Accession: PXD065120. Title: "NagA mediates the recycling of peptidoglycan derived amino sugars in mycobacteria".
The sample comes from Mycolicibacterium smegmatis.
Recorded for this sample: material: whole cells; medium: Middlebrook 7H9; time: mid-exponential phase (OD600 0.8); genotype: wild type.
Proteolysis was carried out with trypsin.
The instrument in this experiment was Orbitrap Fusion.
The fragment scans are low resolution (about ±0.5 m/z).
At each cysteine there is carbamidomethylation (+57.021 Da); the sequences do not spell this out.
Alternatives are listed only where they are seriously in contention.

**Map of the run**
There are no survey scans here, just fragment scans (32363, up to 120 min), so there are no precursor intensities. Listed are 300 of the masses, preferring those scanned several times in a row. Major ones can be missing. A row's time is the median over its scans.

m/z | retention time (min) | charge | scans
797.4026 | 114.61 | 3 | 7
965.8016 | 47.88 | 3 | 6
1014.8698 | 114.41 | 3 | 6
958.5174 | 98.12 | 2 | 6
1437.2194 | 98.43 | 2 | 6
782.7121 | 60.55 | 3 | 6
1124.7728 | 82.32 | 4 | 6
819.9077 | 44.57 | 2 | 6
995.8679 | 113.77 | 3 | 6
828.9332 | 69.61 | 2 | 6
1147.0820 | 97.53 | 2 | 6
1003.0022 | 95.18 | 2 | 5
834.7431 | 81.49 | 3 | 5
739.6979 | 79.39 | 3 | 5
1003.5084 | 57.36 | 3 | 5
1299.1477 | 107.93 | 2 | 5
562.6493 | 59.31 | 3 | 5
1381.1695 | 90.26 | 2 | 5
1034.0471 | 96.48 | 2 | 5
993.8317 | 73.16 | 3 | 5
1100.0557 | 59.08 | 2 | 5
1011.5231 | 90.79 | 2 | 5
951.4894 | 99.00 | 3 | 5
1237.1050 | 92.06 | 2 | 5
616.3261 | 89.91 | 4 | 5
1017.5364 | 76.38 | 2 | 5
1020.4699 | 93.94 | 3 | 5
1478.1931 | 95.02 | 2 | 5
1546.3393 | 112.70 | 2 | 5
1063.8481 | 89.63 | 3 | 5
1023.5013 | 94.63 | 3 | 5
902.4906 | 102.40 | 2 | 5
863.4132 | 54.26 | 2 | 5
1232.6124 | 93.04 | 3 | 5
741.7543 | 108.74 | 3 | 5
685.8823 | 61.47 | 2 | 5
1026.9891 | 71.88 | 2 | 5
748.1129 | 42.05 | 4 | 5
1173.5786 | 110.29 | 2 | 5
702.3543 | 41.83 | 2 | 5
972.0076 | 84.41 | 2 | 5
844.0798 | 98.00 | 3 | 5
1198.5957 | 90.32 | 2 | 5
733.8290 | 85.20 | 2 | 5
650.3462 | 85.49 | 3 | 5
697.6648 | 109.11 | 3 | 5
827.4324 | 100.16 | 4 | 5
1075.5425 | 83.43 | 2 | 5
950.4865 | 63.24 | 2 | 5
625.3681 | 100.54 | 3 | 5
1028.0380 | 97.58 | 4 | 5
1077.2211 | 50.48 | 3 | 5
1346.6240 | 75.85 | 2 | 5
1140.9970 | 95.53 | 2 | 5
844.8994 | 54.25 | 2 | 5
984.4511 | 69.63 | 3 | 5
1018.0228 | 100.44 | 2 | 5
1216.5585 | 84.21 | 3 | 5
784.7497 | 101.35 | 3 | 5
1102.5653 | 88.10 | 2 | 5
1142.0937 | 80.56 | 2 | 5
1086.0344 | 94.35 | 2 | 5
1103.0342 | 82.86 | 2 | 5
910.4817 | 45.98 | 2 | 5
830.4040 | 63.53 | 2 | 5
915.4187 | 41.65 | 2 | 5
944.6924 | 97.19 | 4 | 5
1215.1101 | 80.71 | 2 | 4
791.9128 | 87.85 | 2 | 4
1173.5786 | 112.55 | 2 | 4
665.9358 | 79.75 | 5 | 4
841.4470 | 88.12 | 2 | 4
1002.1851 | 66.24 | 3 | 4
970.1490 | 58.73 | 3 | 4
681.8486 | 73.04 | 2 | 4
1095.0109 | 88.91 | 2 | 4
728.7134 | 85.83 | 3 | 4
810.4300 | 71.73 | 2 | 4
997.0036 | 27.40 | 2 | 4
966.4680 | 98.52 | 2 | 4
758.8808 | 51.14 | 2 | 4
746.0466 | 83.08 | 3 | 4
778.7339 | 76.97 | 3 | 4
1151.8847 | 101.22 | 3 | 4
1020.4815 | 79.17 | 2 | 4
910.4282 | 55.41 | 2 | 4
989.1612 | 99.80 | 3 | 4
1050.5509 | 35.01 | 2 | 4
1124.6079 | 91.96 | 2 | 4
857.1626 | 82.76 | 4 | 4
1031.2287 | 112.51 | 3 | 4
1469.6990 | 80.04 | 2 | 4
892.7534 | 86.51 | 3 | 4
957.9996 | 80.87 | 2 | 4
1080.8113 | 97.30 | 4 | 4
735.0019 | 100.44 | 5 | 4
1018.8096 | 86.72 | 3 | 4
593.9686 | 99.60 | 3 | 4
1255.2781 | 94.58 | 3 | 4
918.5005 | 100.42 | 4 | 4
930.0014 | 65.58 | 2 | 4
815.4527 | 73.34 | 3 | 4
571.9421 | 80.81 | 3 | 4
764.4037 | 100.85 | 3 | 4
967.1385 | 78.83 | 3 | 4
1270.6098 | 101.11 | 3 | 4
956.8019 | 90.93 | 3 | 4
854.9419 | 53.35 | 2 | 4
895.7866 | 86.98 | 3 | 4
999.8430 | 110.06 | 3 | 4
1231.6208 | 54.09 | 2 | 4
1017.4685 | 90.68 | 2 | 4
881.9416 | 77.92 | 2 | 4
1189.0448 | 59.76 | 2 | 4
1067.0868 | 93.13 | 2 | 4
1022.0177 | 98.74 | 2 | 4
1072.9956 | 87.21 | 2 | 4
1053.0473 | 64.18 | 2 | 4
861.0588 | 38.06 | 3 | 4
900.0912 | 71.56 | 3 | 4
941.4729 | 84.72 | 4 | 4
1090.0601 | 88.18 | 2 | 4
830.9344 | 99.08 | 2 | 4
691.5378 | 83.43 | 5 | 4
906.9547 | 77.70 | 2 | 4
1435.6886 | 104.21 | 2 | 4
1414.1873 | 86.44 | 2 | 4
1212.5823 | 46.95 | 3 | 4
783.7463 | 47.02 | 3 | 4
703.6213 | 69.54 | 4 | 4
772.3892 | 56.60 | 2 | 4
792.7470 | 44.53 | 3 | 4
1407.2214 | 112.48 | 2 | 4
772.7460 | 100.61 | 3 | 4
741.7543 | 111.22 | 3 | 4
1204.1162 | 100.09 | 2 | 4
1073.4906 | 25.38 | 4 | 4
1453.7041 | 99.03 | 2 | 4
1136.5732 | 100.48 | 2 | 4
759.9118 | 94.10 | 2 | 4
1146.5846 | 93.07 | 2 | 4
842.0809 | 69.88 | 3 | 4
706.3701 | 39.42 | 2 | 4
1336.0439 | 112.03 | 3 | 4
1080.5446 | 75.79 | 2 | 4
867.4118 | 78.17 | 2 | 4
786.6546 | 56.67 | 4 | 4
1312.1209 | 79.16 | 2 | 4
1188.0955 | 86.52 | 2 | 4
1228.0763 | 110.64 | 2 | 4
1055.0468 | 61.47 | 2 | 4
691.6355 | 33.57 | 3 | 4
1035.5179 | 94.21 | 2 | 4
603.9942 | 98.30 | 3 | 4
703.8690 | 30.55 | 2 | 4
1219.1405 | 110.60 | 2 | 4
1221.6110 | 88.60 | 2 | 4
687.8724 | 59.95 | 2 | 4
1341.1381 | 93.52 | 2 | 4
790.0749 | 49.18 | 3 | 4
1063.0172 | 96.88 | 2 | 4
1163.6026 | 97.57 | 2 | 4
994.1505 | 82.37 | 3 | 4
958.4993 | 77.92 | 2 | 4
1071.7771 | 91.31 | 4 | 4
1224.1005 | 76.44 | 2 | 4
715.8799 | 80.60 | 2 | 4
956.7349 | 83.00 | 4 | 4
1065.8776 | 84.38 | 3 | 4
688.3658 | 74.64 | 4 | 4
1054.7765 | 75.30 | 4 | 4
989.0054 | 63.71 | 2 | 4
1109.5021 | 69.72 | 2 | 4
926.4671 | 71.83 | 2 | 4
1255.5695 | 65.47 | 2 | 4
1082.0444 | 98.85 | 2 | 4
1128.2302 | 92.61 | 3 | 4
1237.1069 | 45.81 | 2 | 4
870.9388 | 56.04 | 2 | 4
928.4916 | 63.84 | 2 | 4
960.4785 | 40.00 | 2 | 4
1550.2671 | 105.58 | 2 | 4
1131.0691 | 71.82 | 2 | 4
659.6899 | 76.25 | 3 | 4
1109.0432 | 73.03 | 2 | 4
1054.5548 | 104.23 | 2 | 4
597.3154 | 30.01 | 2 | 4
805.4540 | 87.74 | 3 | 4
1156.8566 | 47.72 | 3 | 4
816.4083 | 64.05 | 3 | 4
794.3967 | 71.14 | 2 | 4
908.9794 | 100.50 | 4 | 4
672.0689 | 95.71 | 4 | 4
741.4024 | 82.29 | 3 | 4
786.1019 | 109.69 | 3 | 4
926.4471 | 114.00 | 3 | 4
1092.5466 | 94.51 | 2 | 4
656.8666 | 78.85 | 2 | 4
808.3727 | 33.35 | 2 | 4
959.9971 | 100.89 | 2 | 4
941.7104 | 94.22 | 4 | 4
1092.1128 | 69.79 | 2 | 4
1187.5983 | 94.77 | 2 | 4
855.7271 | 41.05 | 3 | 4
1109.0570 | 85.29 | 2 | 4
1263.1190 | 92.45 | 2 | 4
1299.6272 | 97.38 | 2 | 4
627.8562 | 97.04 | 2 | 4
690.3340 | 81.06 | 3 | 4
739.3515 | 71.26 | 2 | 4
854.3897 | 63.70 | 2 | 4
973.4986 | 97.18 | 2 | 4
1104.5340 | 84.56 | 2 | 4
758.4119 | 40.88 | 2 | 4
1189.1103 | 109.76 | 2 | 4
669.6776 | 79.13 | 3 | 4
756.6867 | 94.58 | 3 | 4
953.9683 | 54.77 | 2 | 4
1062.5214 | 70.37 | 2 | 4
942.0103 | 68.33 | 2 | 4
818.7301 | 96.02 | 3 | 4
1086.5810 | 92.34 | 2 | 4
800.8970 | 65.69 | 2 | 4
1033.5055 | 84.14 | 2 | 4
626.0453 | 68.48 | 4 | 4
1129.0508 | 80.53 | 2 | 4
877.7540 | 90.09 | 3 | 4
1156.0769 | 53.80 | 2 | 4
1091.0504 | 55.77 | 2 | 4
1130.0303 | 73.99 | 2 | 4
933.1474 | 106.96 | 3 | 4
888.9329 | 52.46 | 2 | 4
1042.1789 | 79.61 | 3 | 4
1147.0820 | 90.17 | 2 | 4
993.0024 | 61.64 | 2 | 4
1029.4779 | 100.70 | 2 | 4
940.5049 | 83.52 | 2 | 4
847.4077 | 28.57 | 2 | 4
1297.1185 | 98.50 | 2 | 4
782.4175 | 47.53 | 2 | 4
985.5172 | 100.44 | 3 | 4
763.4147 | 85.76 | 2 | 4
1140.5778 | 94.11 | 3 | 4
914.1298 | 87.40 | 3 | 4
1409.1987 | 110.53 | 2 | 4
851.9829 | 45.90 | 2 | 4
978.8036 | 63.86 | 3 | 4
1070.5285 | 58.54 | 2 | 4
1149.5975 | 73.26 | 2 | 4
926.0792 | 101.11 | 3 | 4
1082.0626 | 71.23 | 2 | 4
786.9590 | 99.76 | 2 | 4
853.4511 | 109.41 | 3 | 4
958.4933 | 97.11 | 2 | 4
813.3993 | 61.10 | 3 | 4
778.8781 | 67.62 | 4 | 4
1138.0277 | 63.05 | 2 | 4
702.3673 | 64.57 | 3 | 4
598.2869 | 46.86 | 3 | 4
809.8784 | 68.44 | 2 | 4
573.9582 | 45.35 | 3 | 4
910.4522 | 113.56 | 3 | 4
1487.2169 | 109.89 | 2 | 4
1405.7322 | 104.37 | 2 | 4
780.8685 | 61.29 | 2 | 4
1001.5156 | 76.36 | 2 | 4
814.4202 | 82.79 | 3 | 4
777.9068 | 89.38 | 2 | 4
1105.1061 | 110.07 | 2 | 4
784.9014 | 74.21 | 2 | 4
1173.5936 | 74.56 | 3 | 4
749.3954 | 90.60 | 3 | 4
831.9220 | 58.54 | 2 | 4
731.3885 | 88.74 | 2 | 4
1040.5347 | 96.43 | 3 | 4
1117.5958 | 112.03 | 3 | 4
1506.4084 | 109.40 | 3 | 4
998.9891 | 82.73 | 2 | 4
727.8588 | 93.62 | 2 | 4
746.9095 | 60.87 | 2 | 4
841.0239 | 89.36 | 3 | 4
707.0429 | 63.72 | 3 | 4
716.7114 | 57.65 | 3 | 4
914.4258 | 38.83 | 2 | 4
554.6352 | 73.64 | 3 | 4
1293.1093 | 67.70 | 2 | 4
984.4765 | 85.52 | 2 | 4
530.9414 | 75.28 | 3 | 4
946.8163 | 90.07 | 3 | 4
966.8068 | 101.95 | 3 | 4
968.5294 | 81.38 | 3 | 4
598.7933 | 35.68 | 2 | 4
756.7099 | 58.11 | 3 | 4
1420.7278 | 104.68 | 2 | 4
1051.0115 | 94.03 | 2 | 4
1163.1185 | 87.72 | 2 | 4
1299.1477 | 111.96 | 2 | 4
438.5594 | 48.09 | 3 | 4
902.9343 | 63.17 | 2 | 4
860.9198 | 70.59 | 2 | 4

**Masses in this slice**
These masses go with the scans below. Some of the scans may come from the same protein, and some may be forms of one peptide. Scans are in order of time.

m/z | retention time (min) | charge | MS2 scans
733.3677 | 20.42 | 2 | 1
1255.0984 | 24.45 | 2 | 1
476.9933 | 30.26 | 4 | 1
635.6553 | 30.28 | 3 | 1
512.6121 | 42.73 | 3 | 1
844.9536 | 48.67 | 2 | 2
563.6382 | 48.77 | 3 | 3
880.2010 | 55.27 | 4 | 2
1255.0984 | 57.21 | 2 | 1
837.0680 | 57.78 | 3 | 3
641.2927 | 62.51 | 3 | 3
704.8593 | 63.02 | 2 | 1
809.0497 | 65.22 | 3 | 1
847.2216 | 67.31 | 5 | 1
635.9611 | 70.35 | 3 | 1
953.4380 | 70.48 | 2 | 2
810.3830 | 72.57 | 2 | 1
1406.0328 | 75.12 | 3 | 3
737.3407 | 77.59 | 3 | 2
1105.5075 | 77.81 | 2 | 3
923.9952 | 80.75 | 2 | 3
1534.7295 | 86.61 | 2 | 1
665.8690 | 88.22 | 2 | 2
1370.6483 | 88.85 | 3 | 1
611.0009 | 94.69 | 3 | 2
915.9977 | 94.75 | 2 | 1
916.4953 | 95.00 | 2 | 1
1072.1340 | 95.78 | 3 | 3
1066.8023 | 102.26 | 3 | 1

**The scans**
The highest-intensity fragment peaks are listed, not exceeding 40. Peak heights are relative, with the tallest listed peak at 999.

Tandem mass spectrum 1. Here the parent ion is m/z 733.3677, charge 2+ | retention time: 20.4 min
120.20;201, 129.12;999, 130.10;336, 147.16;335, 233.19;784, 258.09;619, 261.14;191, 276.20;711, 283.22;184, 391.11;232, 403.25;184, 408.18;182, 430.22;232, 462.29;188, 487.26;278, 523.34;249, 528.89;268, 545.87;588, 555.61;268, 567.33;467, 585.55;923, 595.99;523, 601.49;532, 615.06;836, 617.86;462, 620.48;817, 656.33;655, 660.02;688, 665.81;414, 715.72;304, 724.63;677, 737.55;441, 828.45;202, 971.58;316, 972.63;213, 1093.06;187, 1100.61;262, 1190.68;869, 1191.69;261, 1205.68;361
Proposed peptides:
1. FLDTKRENADEK (99%)
Labelled peaks:
- y1-H2O, 129.12
- y1, 147.16
- a2, 233.19
- b2, 261.14
- y2, 276.20
- y3, 391.11
- y4, 462.29
- y9(2+), 545.87
- b10(2+), 595.99
- y11(2+), 660.02
- precursor-H2O(2+), 724.63
- b10, 1190.68
- b10+i, 1191.69
- y10, 1205.68

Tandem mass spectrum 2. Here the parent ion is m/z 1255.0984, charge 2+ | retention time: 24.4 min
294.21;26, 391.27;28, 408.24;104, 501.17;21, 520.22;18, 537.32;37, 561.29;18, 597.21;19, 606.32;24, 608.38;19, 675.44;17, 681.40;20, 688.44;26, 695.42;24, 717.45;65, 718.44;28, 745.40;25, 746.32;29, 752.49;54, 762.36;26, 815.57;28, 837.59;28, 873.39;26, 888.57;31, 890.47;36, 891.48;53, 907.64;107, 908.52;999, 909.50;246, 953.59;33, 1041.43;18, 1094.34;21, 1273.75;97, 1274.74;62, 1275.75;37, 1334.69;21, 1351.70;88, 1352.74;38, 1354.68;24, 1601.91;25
Proposed peptides:
1. QYFLQHVNQNTVFFHSQDEK (60%)
Labelled peaks:
- y3, 391.27
- y4-H2O, 501.17
- y5, 606.32
- y7-NH3, 873.39
- a7, 888.57
- y7, 890.47
- y11-NH3, 1334.69
- y11, 1351.70
- y11+i, 1352.74
- b13-H2O, 1601.91

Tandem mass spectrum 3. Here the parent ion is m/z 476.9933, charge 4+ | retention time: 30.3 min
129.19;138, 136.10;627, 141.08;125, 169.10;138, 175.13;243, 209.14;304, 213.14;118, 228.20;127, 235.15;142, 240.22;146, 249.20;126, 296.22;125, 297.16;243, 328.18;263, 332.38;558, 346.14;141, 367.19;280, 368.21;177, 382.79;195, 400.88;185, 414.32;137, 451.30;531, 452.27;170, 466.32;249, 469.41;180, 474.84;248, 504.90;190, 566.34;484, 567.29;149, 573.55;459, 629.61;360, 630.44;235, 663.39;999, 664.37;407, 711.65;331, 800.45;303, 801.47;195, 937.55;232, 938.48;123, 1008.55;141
Proposed peptides:
1. QGAGAVYLHAHHPDIYR (99%)
Labelled peaks:
- imm Y, 136.10
- b2-NH3, 169.10
- y1, 175.13
- b3-NH3, 240.22
- b4-H2O, 296.22
- b4-NH3, 297.16
- y5(2+), 332.38
- b5-H2O, 367.19
- y9(3+), 382.79
- y6(2+), 400.88
- y3, 451.30
- y3+i, 452.27
- b6-H2O, 466.32
- y7(2+), 469.41
- y11(3+), 474.84
- y8(2+), 504.90
- y4, 566.34
- y4+i, 567.29
- y9(2+), 573.55
- y10(2+), 629.61
- y5, 663.39
- y5+i, 664.37
- y11(2+), 711.65
- y6, 800.45
- y6+i, 801.47
- y7, 937.55
- y7+i, 938.48
- y8, 1008.55

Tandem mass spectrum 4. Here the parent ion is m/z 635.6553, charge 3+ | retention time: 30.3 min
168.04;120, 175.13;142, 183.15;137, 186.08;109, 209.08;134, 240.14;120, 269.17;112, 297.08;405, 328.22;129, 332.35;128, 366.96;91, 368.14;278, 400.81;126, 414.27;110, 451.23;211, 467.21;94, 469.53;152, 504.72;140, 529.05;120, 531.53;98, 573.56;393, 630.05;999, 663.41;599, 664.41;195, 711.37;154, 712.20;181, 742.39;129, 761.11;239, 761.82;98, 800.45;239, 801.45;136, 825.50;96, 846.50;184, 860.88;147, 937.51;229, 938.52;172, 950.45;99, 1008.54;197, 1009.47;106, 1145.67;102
The same neutral mass as scan 3, at another charge and at about the same time. Recurring here: scan 3's y5(2+), y6, y6(2+), y7, y8, y8(2+), y9(2+) and y11(2+).
Proposed peptides:
1. QGAGAVYLHAHHPDIYR (99%)
Labelled peaks:
- b2-H2O, 168.04
- y1, 175.13
- b2, 186.08
- b3-NH3, 240.14
- b4-NH3, 297.08
- y5(2+), 332.35
- b5-NH3, 368.14
- y6(2+), 400.81
- y3, 451.23
- b6-NH3, 467.21
- y8(2+), 504.72
- y13(3+), 531.53
- y9(2+), 573.56
- y5, 663.41
- y5+i, 664.41
- y11(2+), 711.37
- b8-H2O, 742.39
- y12(2+), 761.11
- y6, 800.45
- y6+i, 801.45
- y15(2+), 860.88
- y7, 937.51
- y7+i, 938.52
- y8, 1008.54
- y8+i, 1009.47
- y9, 1145.67

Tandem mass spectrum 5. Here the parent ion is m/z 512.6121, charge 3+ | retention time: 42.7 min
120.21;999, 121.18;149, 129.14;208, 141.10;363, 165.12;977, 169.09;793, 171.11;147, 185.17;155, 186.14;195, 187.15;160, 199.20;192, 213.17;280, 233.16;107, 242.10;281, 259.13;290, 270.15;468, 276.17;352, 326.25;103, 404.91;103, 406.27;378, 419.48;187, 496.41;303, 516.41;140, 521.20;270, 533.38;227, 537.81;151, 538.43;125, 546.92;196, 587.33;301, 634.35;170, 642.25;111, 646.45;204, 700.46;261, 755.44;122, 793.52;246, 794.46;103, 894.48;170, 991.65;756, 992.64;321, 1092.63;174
Proposed peptides:
1. FQPATPTFLNSGKK (99%)
Labelled peaks:
- imm F, 120.21
- y1-H2O, 129.14
- b2-NH3, 259.13
- b2, 276.17
- y9(2+), 496.41
- y5-NH3, 516.41
- y5, 533.38
- y10-H2O(2+), 537.81
- y10(2+), 546.92
- b6, 642.25
- y6, 646.45
- y7, 793.52
- y7+i, 794.46
- y8, 894.48
- y9, 991.65
- y9+i, 992.64
- y10, 1092.63

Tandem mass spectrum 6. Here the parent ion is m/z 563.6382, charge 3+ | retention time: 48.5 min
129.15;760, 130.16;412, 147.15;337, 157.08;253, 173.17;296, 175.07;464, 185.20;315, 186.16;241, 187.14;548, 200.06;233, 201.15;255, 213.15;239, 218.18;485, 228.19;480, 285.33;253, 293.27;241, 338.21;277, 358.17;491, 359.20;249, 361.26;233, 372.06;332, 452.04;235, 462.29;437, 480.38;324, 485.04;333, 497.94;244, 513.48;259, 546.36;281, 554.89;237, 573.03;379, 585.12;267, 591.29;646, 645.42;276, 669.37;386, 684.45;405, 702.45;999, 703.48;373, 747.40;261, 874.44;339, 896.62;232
Proposed peptides:
1. VGKDISCNLGSLNIAK (99%)
Labelled peaks:
- a2 or y1-H2O, 129.15
- y1, 147.15
- b2, 157.08
- y2, 218.18
- b3, 285.33
- y6, 645.42
- y7, 702.45
- y7+i, 703.48
- b8, 874.44

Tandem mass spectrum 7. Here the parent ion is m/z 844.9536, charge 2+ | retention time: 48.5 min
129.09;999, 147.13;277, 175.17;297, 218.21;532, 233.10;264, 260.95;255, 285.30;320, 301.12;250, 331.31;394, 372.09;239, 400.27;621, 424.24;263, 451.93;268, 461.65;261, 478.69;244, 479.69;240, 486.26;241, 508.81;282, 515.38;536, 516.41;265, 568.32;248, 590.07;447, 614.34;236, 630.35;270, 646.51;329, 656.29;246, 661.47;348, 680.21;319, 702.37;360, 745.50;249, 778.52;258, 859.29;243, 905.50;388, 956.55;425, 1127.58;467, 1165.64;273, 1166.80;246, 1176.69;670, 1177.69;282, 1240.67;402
The same neutral mass as scan 6, at another charge and at about the same time. Shared peaks include scan 6's b3, y1, y2 and y7.
Proposed peptides:
1. VGKDISCNLGSLNIAK (90%)
Labelled peaks:
- a2 or y1-H2O, 129.09
- y1, 147.13
- y2, 218.21
- b3, 285.30
- y3, 331.31
- b4, 400.27
- y7, 702.37
- y11, 1176.69
- y11+i, 1177.69

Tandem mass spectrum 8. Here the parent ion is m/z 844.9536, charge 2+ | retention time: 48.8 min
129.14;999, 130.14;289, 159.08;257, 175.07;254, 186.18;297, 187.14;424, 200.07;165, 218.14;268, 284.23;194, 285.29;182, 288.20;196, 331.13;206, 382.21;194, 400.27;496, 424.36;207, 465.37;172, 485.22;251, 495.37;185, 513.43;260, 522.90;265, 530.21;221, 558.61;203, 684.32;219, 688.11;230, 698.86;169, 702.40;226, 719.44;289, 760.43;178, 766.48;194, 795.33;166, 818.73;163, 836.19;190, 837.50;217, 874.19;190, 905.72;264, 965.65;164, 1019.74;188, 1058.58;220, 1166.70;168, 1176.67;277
Same precursor as scan 7 and at about the same time. Shared peaks include scan 7's b4, y2, y3, y7 and y11.
Proposed peptides:
1. VGKDISCNLGSLNIAK (99%)
Labelled peaks:
- a2, 129.14
- y2-H2O, 200.07
- y2, 218.14
- y3, 331.13
- b4-H2O, 382.21
- b4, 400.27
- y9(2+), 465.37
- b5-H2O, 495.37
- b5, 513.43
- b10(2+), 522.90
- y5, 558.61
- y7, 702.40
- b7, 760.43
- precursor-H2O(2+), 836.19
- y11, 1176.67

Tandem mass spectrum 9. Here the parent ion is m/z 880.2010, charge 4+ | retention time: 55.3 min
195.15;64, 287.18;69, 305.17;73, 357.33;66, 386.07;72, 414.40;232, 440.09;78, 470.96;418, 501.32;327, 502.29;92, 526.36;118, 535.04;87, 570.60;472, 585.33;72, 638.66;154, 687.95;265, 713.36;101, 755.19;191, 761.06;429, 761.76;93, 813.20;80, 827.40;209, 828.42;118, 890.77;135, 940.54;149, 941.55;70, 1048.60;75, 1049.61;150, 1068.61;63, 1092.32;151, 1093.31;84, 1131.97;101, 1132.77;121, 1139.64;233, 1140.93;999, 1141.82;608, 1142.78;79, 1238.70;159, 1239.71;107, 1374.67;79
Proposed peptides:
1. HGIYNQNLQAVPPTGSISYINHSTSSIHPVASK (90%)
Labelled peaks:
- b2, 195.15
- y3-H2O, 287.18
- y3, 305.17
- b6(2+), 357.33
- b7(2+), 414.40
- b8(2+), 470.96
- y5, 501.32
- y5+i, 502.29
- b9(2+), 535.04
- b10(2+), 570.60
- b5, 585.33
- b6, 713.36
- y22(3+), 761.06
- b7, 827.40
- b7+i, 828.42
- b8, 940.54
- b8+i, 941.55
- b9, 1068.61
- y21(2+), 1092.32
- b10, 1139.64
- y22(2+), 1140.93
- b11, 1238.70
- b11+i, 1239.71

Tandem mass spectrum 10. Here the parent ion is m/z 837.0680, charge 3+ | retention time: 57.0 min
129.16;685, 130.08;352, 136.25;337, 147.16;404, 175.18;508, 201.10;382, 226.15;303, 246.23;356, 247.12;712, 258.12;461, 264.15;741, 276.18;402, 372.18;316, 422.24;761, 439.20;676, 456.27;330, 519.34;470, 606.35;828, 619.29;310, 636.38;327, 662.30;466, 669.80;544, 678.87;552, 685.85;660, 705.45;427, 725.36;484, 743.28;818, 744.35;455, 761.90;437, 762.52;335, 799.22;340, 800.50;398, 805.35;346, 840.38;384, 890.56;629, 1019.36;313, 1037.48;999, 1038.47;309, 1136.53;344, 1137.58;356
Proposed peptides:
1. QYFLQHVNQNTVFFHSQDEK (99%)
Labelled peaks:
- y1-H2O, 129.16
- imm Y, 136.25
- y1, 147.16
- a2, 264.15
- y2, 276.18
- b3, 439.20
- y4, 519.34
- y5, 606.35
- y10(2+), 619.29
- y6, 743.28
- y6+i, 744.35
- y7, 890.56
- y8, 1037.48
- y8+i, 1038.47
- y9, 1136.53

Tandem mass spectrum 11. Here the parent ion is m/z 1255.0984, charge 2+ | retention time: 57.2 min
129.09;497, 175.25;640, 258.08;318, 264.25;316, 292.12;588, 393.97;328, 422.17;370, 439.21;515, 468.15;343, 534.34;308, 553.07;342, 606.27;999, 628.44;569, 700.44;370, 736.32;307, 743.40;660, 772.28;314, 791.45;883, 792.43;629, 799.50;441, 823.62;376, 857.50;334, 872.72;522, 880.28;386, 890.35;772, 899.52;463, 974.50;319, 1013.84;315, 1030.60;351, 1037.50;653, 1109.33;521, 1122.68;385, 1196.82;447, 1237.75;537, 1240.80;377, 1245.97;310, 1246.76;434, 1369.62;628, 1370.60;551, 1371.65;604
The same neutral mass as scan 10, in a different charge state and at about the same time. Shared peaks include that scan's b3, y5, y6, y7 and y8.
Proposed peptides:
1. QYFLQHVNQNTVFFHSQDEK (90%)
Labelled peaks:
- y1-H2O, 129.09
- a2, 264.25
- b2, 292.12
- b3-NH3, 422.17
- b3, 439.21
- b4-H2O, 534.34
- y5, 606.27
- y6, 743.40
- b6-H2O, 799.50
- y7, 890.35
- b8, 1030.60
- y8, 1037.50
- y10, 1237.75
- precursor-H2O(2+), 1245.97

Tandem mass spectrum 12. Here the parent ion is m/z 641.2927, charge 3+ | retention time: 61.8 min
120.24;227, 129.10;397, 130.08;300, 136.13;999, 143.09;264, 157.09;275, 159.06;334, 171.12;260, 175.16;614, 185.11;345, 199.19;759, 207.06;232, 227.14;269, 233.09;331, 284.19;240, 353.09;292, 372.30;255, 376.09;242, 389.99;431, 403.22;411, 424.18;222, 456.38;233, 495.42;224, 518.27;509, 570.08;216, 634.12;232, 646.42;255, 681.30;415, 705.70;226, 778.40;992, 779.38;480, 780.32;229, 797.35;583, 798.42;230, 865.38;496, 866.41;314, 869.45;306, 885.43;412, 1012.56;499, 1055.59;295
Proposed peptides:
1. KNEDM(ox)YLFSPYDVER (99%)
Labelled peaks:
- imm F, 120.24
- imm Y, 136.13
- y1-H2O, 157.09
- y1, 175.16
- b3, 372.30
- y3, 403.22
- y7-H2O(2+), 424.18
- y4, 518.27
- b5, 634.12
- y5, 681.30
- y6, 778.40
- y6+i, 779.38
- b6, 797.35
- b6+i, 798.42
- y7, 865.38
- y7+i, 866.41
- y8, 1012.56

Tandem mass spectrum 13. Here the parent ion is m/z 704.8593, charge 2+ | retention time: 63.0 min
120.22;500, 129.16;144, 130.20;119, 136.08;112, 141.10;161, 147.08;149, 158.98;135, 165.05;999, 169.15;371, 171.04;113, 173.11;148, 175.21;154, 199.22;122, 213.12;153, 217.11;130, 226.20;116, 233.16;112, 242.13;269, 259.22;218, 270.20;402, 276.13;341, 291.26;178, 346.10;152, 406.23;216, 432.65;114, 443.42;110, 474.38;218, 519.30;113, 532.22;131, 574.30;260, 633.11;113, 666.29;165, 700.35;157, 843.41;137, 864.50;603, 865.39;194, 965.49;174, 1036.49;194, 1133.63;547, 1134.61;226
Compared with scan 5, the neutral mass is about 127.11 Da lighter. The peaks in common include scan 5's b2. Moved by the same mass, divided by the ion's charge: that scan's y5 to 406.23 (y4 here), y6 to 519.30 (y5 here), y7 to 666.29 (y6 here), y9 to 864.50 (y8 here), y9(2+) to 432.65 (y8(2+) here).
Proposed peptides:
1. FQPATPTFLN(deam)SGK (99%)
Labelled peaks:
- y1-H2O, 129.16
- y1, 147.08
- b2-NH3, 259.22
- b2, 276.13
- y3, 291.26
- y4, 406.23
- y8(2+), 432.65
- y9-H2O(2+), 474.38
- y5, 519.30
- y6, 666.29
- y8, 864.50
- y8+i, 865.39
- y9, 965.49
- y10, 1036.49
- y11, 1133.63
- y11+i, 1134.61

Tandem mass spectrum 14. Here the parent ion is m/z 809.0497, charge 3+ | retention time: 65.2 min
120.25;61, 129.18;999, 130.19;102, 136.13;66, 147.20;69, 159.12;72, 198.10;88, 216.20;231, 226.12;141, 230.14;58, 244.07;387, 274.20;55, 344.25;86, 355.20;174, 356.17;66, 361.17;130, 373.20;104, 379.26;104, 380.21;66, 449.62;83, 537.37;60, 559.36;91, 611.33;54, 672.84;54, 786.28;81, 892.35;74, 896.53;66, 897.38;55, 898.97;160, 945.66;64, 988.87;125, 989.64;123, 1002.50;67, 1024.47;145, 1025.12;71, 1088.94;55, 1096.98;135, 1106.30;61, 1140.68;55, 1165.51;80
Proposed peptides:
1. SKYASGEFFDKYTDQVWEPK (99%)
Labelled peaks:
- imm F, 120.25
- y1-H2O, 129.18
- imm Y, 136.13
- y1, 147.20
- imm W, 159.12
- b2-H2O, 198.10
- b2, 216.20
- y2-H2O or b4(2+), 226.12
- y2, 244.07
- y3-H2O, 355.20
- b3-H2O, 361.17
- y3, 373.20
- b3, 379.26
- b5, 537.37
- y4, 559.36
- y14(3+), 611.33
- y6, 786.28
- y16(2+), 988.87
- y8, 1002.50
- y17(2+), 1024.47
- y18-NH3(2+) or y18-H2O(2+), 1096.98
- y9, 1165.51

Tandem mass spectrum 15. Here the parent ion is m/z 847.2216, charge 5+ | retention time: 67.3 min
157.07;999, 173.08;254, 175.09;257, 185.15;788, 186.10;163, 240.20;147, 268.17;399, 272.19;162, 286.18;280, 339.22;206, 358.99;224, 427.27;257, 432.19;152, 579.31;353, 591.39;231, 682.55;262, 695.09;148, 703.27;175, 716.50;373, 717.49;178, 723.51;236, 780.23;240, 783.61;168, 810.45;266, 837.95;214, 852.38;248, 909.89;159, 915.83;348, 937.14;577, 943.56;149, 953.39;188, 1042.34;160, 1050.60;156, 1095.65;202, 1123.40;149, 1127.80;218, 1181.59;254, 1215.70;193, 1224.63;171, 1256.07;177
Proposed peptides:
1. ALTAVSDQTHITSVPSIEQGNNDSHAIGLGQM(ox)NLHGYLAR (90%)
Labelled peaks:
- y1-H2O or a2, 157.07
- y1, 175.09
- b2, 185.15
- b3-H2O, 268.17
- b6(2+), 272.19
- b3, 286.18
- b4-H2O, 339.22
- y5, 579.31
- y12(2+), 695.09
- y6, 716.50
- y6+i, 717.49
- y13(2+), 723.51
- y23(3+), 837.95
- y26(3+), 937.14
- y8, 943.56
- y21(2+), 1127.80
- b24-H2O(2+) or y34-H2O(3+), 1224.63
- y23(2+), 1256.07

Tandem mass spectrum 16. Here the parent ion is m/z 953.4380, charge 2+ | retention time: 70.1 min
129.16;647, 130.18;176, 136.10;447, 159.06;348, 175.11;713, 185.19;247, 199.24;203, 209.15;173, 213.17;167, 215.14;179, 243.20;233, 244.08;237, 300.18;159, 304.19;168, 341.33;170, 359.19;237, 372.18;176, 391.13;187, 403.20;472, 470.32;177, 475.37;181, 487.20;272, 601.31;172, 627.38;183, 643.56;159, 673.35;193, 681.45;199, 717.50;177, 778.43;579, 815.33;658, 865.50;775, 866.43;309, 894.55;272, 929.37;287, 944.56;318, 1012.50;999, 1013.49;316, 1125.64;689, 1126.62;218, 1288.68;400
Against scan 12, the neutral mass is about 15.99 Da lighter. The peaks in common include scan 12's b3, y1, y3, y5, y6, y7 and y8.
Proposed peptides:
1. KNEDMYLFSPYDVER (99%)
Labelled peaks:
- imm Y, 136.10
- y1, 175.11
- a2, 215.14
- b2, 243.20
- y2, 304.19
- b3, 372.18
- y3, 403.20
- b4-NH3, 470.32
- b4, 487.20
- b5-NH3, 601.31
- y5, 681.45
- y6, 778.43
- y7, 865.50
- y7+i, 866.43
- b7, 894.55
- precursor-H2O(2+), 944.56
- y8, 1012.50
- y8+i, 1013.49
- y9, 1125.64
- y9+i, 1126.62
- y10, 1288.68

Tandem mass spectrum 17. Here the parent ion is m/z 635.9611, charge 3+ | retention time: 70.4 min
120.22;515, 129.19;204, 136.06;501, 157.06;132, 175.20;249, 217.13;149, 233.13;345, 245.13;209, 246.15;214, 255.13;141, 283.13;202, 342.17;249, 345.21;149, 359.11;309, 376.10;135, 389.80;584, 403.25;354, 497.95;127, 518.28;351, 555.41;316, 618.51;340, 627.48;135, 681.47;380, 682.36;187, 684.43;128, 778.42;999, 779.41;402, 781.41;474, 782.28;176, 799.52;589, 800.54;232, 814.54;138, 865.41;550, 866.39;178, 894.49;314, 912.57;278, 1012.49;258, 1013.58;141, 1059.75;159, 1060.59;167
Same neutral mass as scan 16, at another charge and at about the same time. Shared peaks include scan 16's b7, y1, y3, y5, y6, y7 and y8.
Proposed peptides:
1. KNEDMYLFSPYDVER (99%)
Labelled peaks:
- imm F, 120.22
- imm Y, 136.06
- y1, 175.20
- y6(2+), 389.80
- y3, 403.25
- y8-H2O(2+), 497.95
- y4, 518.28
- y5, 681.47
- y5+i, 682.36
- y6, 778.42
- y6+i, 779.41
- b6, 781.41
- b6+i, 782.28
- y7, 865.41
- b7, 894.49
- y8, 1012.49
- y8+i, 1013.58

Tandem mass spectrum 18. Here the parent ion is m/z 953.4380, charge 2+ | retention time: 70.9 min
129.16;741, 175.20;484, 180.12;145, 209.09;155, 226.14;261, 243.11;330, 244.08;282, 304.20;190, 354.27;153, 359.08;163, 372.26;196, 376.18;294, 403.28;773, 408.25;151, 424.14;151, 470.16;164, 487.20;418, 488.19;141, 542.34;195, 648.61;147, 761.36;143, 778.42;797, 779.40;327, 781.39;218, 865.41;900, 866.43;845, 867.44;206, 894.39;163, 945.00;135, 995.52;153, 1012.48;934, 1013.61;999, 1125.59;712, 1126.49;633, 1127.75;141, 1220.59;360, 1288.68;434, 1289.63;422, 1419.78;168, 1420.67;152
Same precursor as scan 16. Shared peaks include scan 16's y1, y2, y3, y6, y7, y8, y9 and y10.
Proposed peptides:
1. KNEDMYLFSPYDVER (99%)
Labelled peaks:
- y1, 175.20
- b2-NH3, 226.14
- b2, 243.11
- y2, 304.20
- b3-H2O, 354.27
- b3, 372.26
- y3, 403.28
- b4-NH3, 470.16
- b4, 487.20
- b4+i, 488.19
- y6-NH3, 761.36
- y6, 778.42
- y6+i, 779.40
- b6, 781.39
- y7, 865.41
- b7, 894.39
- y8-NH3, 995.52
- y8, 1012.48
- y9, 1125.59
- y9+i, 1126.49
- y10, 1288.68
- y10+i, 1289.63
- y11, 1419.78
- y11+i, 1420.67

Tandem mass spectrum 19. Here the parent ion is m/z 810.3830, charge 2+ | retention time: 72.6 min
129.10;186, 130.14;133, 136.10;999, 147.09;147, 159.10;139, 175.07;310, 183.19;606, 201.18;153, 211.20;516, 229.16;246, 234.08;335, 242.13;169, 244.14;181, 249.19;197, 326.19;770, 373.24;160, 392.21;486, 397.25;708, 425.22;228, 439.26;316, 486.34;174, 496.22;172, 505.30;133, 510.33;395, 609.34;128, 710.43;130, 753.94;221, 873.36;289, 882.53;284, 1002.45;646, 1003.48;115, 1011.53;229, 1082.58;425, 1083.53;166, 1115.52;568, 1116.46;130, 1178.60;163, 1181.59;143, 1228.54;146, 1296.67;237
Proposed peptides:
1. LDYLIENEYYER (99%)
Labelled peaks:
- imm Y, 136.10
- y1, 175.07
- a2, 201.18
- b2-H2O, 211.20
- b2, 229.16
- b3, 392.21
- b4, 505.30
- y11(2+), 753.94
- y6, 873.36
- y7, 1002.45
- y7+i, 1003.48
- y8, 1115.52
- y8+i, 1116.46
- y9, 1228.54

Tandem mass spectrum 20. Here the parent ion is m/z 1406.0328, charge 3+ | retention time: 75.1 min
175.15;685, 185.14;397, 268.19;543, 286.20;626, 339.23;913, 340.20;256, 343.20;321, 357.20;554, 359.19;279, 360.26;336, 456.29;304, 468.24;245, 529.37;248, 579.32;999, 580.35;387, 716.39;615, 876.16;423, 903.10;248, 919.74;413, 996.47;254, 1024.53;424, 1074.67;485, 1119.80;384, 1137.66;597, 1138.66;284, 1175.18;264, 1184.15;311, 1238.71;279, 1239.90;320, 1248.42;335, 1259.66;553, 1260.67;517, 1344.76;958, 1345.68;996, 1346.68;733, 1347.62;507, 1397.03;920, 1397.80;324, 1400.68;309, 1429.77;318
Relative to scan 15, the neutral mass is about 16.00 Da lighter. Shared peaks include scan 15's b2, b3, y1, y5 and y6. Moved by the same mass, divided by the ion's charge: that scan's y21(2+) to 1119.80, y23(2+) to 1248.42.
Proposed peptides:
1. ALTAVSDQTHITSVPSIEQGNNDSHAIGLGQMNLHGYLAR (90%)
Labelled peaks:
- y1, 175.15
- b2, 185.14
- b3-H2O, 268.19
- b3, 286.20
- b4-H2O, 339.23
- b4, 357.20
- y3, 359.19
- b5, 456.29
- y5, 579.32
- y5+i, 580.35
- y6, 716.39
- y16(2+), 876.16
- y17(2+), 919.74
- a10, 996.47
- b10, 1024.53
- y9, 1074.67
- y21(2+), 1119.80
- b11, 1137.66
- b11+i, 1138.66
- b12, 1238.71
- y23(2+), 1248.42
- y11, 1259.66
- y11+i, 1260.67
- y38(3+), 1344.76
- y26(2+), 1397.03
- y13, 1429.77

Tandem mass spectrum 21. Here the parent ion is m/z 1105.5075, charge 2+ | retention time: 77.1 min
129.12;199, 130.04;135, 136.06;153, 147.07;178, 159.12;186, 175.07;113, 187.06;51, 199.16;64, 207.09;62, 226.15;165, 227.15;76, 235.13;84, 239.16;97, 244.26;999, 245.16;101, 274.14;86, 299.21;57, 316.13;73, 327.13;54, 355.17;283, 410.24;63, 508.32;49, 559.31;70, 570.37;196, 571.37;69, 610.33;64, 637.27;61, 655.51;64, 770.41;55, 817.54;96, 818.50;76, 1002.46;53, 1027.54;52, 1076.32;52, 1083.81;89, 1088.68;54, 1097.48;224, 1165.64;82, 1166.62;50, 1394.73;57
Against scan 14, this peptide measures about 215.13 Da lighter. The peaks in common include that scan's y1, y2, y4, y8 and y9.
Proposed peptides:
1. YASGEFFDKYTDQVWEPK (90%)
Labelled peaks:
- y1-H2O, 129.12
- y1, 147.07
- imm W, 159.12
- a2, 207.09
- y2-H2O, 226.15
- b2, 235.13
- y2, 244.26
- y3-H2O, 355.17
- b5, 508.32
- y4, 559.31
- b6-H2O, 637.27
- b14-H2O(2+), 817.54
- y8, 1002.46
- b9-H2O, 1027.54
- precursor-NH3(2+), 1097.48
- y9, 1165.64
- y9+i, 1166.62

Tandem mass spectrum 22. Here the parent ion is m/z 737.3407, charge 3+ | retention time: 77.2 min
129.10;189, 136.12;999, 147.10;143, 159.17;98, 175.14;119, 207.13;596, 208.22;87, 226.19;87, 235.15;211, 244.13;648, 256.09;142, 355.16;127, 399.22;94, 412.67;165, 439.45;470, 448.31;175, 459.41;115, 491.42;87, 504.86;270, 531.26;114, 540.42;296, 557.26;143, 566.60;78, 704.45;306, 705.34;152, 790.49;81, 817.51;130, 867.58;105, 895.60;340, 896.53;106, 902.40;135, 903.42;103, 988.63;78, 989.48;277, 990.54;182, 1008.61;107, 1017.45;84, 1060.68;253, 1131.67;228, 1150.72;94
The same neutral mass as scan 21, in a different charge state and at about the same time. Recurring here: that scan's b2, y1 and y2.
Proposed peptides:
1. YASGEFFDKYTDQVWEPK (60%)
Labelled peaks:
- y1-H2O, 129.10
- imm Y, 136.12
- y1, 147.10
- imm W, 159.17
- a2, 207.13
- y2-H2O, 226.19
- b2, 235.15
- y2, 244.13
- y3-H2O, 355.16
- b8(2+), 459.41
- b14-H2O(2+), 817.51
- y16(2+), 988.63

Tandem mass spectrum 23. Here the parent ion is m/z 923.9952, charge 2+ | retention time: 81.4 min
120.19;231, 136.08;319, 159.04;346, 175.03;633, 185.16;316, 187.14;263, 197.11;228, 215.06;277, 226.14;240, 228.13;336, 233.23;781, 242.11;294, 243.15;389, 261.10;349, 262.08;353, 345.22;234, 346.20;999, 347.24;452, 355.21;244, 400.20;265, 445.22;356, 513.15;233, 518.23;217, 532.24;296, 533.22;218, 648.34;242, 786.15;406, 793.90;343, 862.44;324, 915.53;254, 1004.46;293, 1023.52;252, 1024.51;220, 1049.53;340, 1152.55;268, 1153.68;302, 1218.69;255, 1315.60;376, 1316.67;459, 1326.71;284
Proposed peptides:
1. VVM(ox)VALTLAAGDTELAEK (90%)
Labelled peaks:
- b3, 346.20
- y3, 347.24
- b4, 445.22
- y8, 862.44
- y10, 1004.46
- y12, 1218.69

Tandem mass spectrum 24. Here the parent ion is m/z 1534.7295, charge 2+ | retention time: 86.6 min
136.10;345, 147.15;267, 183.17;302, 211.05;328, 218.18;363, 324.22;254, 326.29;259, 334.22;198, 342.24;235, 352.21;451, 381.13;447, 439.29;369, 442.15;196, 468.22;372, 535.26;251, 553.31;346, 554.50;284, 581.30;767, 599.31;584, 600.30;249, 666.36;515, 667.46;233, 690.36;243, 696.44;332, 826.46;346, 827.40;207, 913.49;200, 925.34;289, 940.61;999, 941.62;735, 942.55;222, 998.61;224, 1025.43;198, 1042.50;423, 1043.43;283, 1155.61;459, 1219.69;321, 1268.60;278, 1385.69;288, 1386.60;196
Proposed peptides:
1. ITHSNLCSEILQVSTPSEFNDDLSYAK (99%)
Labelled peaks:
- imm Y, 136.10
- y1, 147.15
- y2, 218.18
- a3, 324.22
- b3-H2O, 334.22
- b3, 352.21
- y3, 381.13
- b4, 439.29
- y4, 468.22
- b5-H2O, 535.26
- b5, 553.31
- y5, 581.30
- b6, 666.36
- b6+i, 667.46
- y6, 696.44
- b7, 826.46
- b7+i, 827.40
- b8, 913.49
- y8, 925.34
- b9-NH3, 1025.43
- b9, 1042.50
- b9+i, 1043.43
- b10, 1155.61
- b11, 1268.60
- y12, 1385.69
- y12+i, 1386.60

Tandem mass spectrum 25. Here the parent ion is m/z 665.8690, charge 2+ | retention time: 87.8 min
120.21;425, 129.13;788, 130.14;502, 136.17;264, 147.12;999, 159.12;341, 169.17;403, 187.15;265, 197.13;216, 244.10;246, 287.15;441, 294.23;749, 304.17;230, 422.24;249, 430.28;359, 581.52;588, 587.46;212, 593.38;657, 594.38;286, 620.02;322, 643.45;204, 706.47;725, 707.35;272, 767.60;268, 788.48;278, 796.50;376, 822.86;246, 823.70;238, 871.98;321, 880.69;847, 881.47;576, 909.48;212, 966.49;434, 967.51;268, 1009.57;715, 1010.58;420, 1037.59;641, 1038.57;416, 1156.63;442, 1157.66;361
Proposed peptides:
1. FRFPTFLGAFK (99%)
Labelled peaks:
- y1-H2O, 129.13
- y1, 147.12
- b2-NH3, 287.15
- y2, 294.23
- b2, 304.17
- y4, 422.24
- b6, 796.50
- y8, 880.69
- b7, 909.48
- b8, 966.49
- b8+i, 967.51
- b9, 1037.59
- b9+i, 1038.57

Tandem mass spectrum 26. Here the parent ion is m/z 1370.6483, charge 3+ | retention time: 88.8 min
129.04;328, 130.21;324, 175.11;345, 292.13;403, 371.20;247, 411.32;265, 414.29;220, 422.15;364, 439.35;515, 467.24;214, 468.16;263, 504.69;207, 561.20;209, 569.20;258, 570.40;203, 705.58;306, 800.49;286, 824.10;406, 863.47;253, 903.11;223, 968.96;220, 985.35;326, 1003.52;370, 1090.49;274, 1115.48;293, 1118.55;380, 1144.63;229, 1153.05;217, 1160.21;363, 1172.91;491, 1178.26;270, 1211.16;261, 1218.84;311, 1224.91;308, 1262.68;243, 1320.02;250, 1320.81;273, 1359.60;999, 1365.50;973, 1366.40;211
Proposed peptides:
1. QYFLQHVNQNTVFFHSQDEKLDYLIENEYYER (60%)
Labelled peaks:
- y1, 175.11
- b2, 292.13
- a3, 411.32
- b3-NH3, 422.15
- b3, 439.35
- y3, 467.24
- b6-NH3, 800.49
- y8, 1115.48
- y27(3+), 1144.63
- y18(2+), 1172.91
- y29(3+), 1224.91
- y20(2+), 1320.02

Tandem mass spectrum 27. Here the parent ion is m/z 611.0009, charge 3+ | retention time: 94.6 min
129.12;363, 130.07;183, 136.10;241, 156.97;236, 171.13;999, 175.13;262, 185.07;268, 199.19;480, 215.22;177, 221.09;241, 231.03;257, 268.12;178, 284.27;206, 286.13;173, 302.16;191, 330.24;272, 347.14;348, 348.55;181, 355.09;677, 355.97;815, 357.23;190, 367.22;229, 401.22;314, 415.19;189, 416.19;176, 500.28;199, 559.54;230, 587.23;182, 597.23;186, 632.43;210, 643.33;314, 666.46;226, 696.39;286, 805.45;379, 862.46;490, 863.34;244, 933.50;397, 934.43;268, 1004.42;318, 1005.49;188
Compared with scan 23, the neutral mass is about 15.99 Da lighter. The peaks in common include that scan's y3, y8 and y10. Shifted by that mass: scan 23's b3 to 330.24.
Proposed peptides:
1. VVMVALTLAAGDTELAEK (99%)
Labelled peaks:
- y1-H2O, 129.12
- a2, 171.13
- b2, 199.19
- b4(2+), 215.22
- a3, 302.16
- b3, 330.24
- y3, 347.14
- b5, 500.28
- y11(2+), 559.54
- y13(2+), 666.46
- b7-H2O, 696.39
- y7, 805.45
- y8, 862.46
- y8+i, 863.34
- y9, 933.50
- y9+i, 934.43
- y10, 1004.42
- y10+i, 1005.49

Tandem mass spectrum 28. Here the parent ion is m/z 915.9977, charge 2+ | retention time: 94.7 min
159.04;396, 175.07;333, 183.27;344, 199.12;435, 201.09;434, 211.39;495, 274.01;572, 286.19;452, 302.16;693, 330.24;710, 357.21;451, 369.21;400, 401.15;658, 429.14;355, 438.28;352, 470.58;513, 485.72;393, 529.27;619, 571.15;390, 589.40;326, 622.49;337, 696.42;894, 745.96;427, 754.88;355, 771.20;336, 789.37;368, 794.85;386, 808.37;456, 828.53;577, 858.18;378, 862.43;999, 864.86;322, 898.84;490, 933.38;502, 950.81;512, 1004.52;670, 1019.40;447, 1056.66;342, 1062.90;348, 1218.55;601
The same neutral mass as scan 27, at another charge and at about the same time. Shared peaks include scan 27's b2, b3, y8, y9 and y10.
Proposed peptides:
1. VVMVALTLAAGDTELAEK (90%)
Labelled peaks:
- b2, 199.12
- a3, 302.16
- b3, 330.24
- b4, 429.14
- y5, 589.40
- b7-H2O, 696.42
- y8, 862.43
- y9, 933.38
- y10, 1004.52
- y12, 1218.55

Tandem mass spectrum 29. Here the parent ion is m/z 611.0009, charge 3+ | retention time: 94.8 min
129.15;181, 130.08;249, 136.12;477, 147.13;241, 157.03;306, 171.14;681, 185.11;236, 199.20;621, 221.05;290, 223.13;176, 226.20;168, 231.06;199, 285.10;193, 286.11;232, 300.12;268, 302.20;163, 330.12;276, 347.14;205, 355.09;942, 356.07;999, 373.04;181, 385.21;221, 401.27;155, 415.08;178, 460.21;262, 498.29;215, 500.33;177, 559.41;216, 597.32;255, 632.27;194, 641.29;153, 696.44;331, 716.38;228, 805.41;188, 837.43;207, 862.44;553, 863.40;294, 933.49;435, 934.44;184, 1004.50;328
The same precursor as scan 27 and at about the same time. Shared peaks include scan 27's b3, b5, y3, y7, y8, y9, y10 and y11(2+).
Proposed peptides:
1. VVMVALTLAAGDTELAEK (99%)
Labelled peaks:
- y1-H2O, 129.15
- y1-NH3, 130.08
- y1, 147.13
- a2, 171.14
- b2, 199.20
- a3, 302.20
- b3, 330.12
- y3, 347.14
- a4, 401.27
- y4, 460.21
- b5, 500.33
- y11(2+), 559.41
- b7-H2O, 696.44
- y7, 805.41
- y8, 862.44
- y8+i, 863.40
- y9, 933.49
- y9+i, 934.44
- y10, 1004.50

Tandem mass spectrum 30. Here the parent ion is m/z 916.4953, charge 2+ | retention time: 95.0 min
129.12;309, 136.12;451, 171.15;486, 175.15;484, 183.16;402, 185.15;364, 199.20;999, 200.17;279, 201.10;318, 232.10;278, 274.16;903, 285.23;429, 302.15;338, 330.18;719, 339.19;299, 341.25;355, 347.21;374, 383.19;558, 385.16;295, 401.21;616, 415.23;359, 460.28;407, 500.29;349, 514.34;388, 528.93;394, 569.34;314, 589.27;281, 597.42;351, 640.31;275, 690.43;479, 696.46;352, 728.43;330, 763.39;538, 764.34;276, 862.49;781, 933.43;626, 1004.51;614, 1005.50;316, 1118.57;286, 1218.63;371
Proposed peptides:
1. VVMVALTLAAGDTELAEK at M+1 (98%)
Labelled peaks:
- y1-H2O, 129.12
- a2, 171.15
- b2, 199.20
- a3, 302.15
- b3, 330.18
- y3, 347.21
- y4, 460.28
- b5, 500.29
- y5, 589.27
- y6, 690.43
- b7-H2O, 696.46
- y8, 862.49
- y9, 933.43
- y10, 1004.51
- y10+i, 1005.50
- y12, 1218.63

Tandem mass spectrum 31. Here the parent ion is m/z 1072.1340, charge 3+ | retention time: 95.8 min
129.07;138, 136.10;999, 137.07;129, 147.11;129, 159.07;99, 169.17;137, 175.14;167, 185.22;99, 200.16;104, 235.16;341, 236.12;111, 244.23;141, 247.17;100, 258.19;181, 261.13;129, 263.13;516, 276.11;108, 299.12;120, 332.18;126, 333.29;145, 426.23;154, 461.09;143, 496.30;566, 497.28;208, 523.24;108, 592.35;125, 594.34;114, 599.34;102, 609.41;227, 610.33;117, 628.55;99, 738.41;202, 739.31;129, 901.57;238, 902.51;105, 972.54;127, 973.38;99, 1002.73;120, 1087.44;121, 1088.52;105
Proposed peptides:
1. VYYPAPYM(ox)TNDNLDYYQDAYEIGYEK (90%)
Labelled peaks:
- y1-H2O, 129.07
- imm Y, 136.10
- y1, 147.11
- a2, 235.16
- y2-H2O, 258.19
- b2, 263.13
- y2, 276.11
- b3, 426.23
- y4, 496.30
- y4+i, 497.28
- b4, 523.24
- y5-NH3, 592.35
- b5, 594.34
- y5, 609.41
- y5+i, 610.33
- y6, 738.41
- y7, 901.57
- y7+i, 902.51
- y8, 972.54
- y8+i, 973.38
- y9, 1087.44
- y9+i, 1088.52

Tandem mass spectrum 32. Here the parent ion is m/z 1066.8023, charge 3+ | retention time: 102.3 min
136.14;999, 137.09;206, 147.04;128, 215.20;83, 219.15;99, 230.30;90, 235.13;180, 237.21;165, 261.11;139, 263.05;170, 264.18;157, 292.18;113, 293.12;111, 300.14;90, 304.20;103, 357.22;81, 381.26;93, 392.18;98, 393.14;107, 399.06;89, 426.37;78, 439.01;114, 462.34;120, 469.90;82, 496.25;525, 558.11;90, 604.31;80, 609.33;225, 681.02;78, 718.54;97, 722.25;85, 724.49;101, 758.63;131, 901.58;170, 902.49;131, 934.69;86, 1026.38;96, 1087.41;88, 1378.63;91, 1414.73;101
Compared with scan 31, this peptide measures about 16.00 Da lighter. Recurring here: scan 31's b2, b3, y1, y4, y5, y7 and y9.
Proposed peptides:
1. VYYPAPYMTNDNLDYYQDAYEIGYEK (90%)
Labelled peaks:
- imm Y, 136.14
- y1, 147.04
- a2, 235.13
- b2, 263.05
- b3, 426.37
- y3, 439.01
- y4, 496.25
- y5, 609.33
- y11-H2O(2+), 681.02
- y7, 901.58
- y9, 1087.41
- y11, 1378.63

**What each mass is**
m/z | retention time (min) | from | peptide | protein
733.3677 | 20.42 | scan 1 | FLDTKRENADEK | nrdE1
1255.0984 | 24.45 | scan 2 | QYFLQHVNQNTVFFHSQDEK (uncertain) | nrdE1, if the peptide is right
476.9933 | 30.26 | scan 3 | QGAGAVYLHAHHPDIYR | nrdE1
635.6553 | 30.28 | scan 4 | QGAGAVYLHAHHPDIYR | nrdE1
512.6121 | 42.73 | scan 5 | FQPATPTFLNSGKK | nrdE1
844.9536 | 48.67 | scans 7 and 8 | VGKDISCNLGSLNIAK | nrdE1
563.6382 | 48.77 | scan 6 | VGKDISCNLGSLNIAK | nrdE1
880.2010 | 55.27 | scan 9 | HGIYNQNLQAVPPTGSISYINHSTSSIHPVASK | nrdE1
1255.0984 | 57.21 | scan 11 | QYFLQHVNQNTVFFHSQDEK | nrdE1
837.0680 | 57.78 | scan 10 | QYFLQHVNQNTVFFHSQDEK | nrdE1
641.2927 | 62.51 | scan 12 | KNEDM(ox)YLFSPYDVER | nrdE1
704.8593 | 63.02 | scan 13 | FQPATPTFLN(deam)SGK | nrdE1
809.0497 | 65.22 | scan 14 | SKYASGEFFDKYTDQVWEPK | nrdE1
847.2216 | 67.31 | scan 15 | ALTAVSDQTHITSVPSIEQGNNDSHAIGLGQM(ox)NLHGYLAR | nrdE1
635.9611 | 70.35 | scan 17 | KNEDMYLFSPYDVER | nrdE1
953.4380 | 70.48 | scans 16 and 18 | KNEDMYLFSPYDVER | nrdE1
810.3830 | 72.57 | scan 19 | LDYLIENEYYER | nrdE1
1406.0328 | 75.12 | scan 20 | ALTAVSDQTHITSVPSIEQGNNDSHAIGLGQMNLHGYLAR | nrdE1
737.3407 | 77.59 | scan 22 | YASGEFFDKYTDQVWEPK (uncertain) | nrdE1, if the peptide is right
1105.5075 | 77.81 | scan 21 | YASGEFFDKYTDQVWEPK | nrdE1
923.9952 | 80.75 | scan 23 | VVM(ox)VALTLAAGDTELAEK | nrdE1
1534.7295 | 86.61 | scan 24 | ITHSNLCSEILQVSTPSEFNDDLSYAK | nrdE1
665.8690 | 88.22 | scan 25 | FRFPTFLGAFK | nrdE1
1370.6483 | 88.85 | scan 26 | QYFLQHVNQNTVFFHSQDEKLDYLIENEYYER (uncertain) | nrdE1, if the peptide is right
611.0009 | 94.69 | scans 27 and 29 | VVMVALTLAAGDTELAEK | nrdE1
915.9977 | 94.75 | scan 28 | VVMVALTLAAGDTELAEK | nrdE1
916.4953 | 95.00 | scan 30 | VVMVALTLAAGDTELAEK at M+1 | nrdE1
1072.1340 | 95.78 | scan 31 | VYYPAPYM(ox)TNDNLDYYQDAYEIGYEK | nrdE1
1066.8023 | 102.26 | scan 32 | VYYPAPYMTNDNLDYYQDAYEIGYEK | nrdE1

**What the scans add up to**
- Scans 1, 3, 4, 5, 6, 7, 8, 9, 10, 11, 12, 13, 14, 15, 16, 17, 18, 19, 20, 21, 23, 24, 25, 27, 28, 29, 30, 31 and 32: 16 peptides of Ribonucleoside-diphosphate reductase subunit alpha 1 (nrdE1, P0CG99). These scans cover residues 51-82, 105-115, 138-155, 165-178, 260-288, 310-324, 390-432, 449-488, 534-553, 584-616 and 628-653 of its 722 residues. Scans 2, 22 and 26 may belong here too.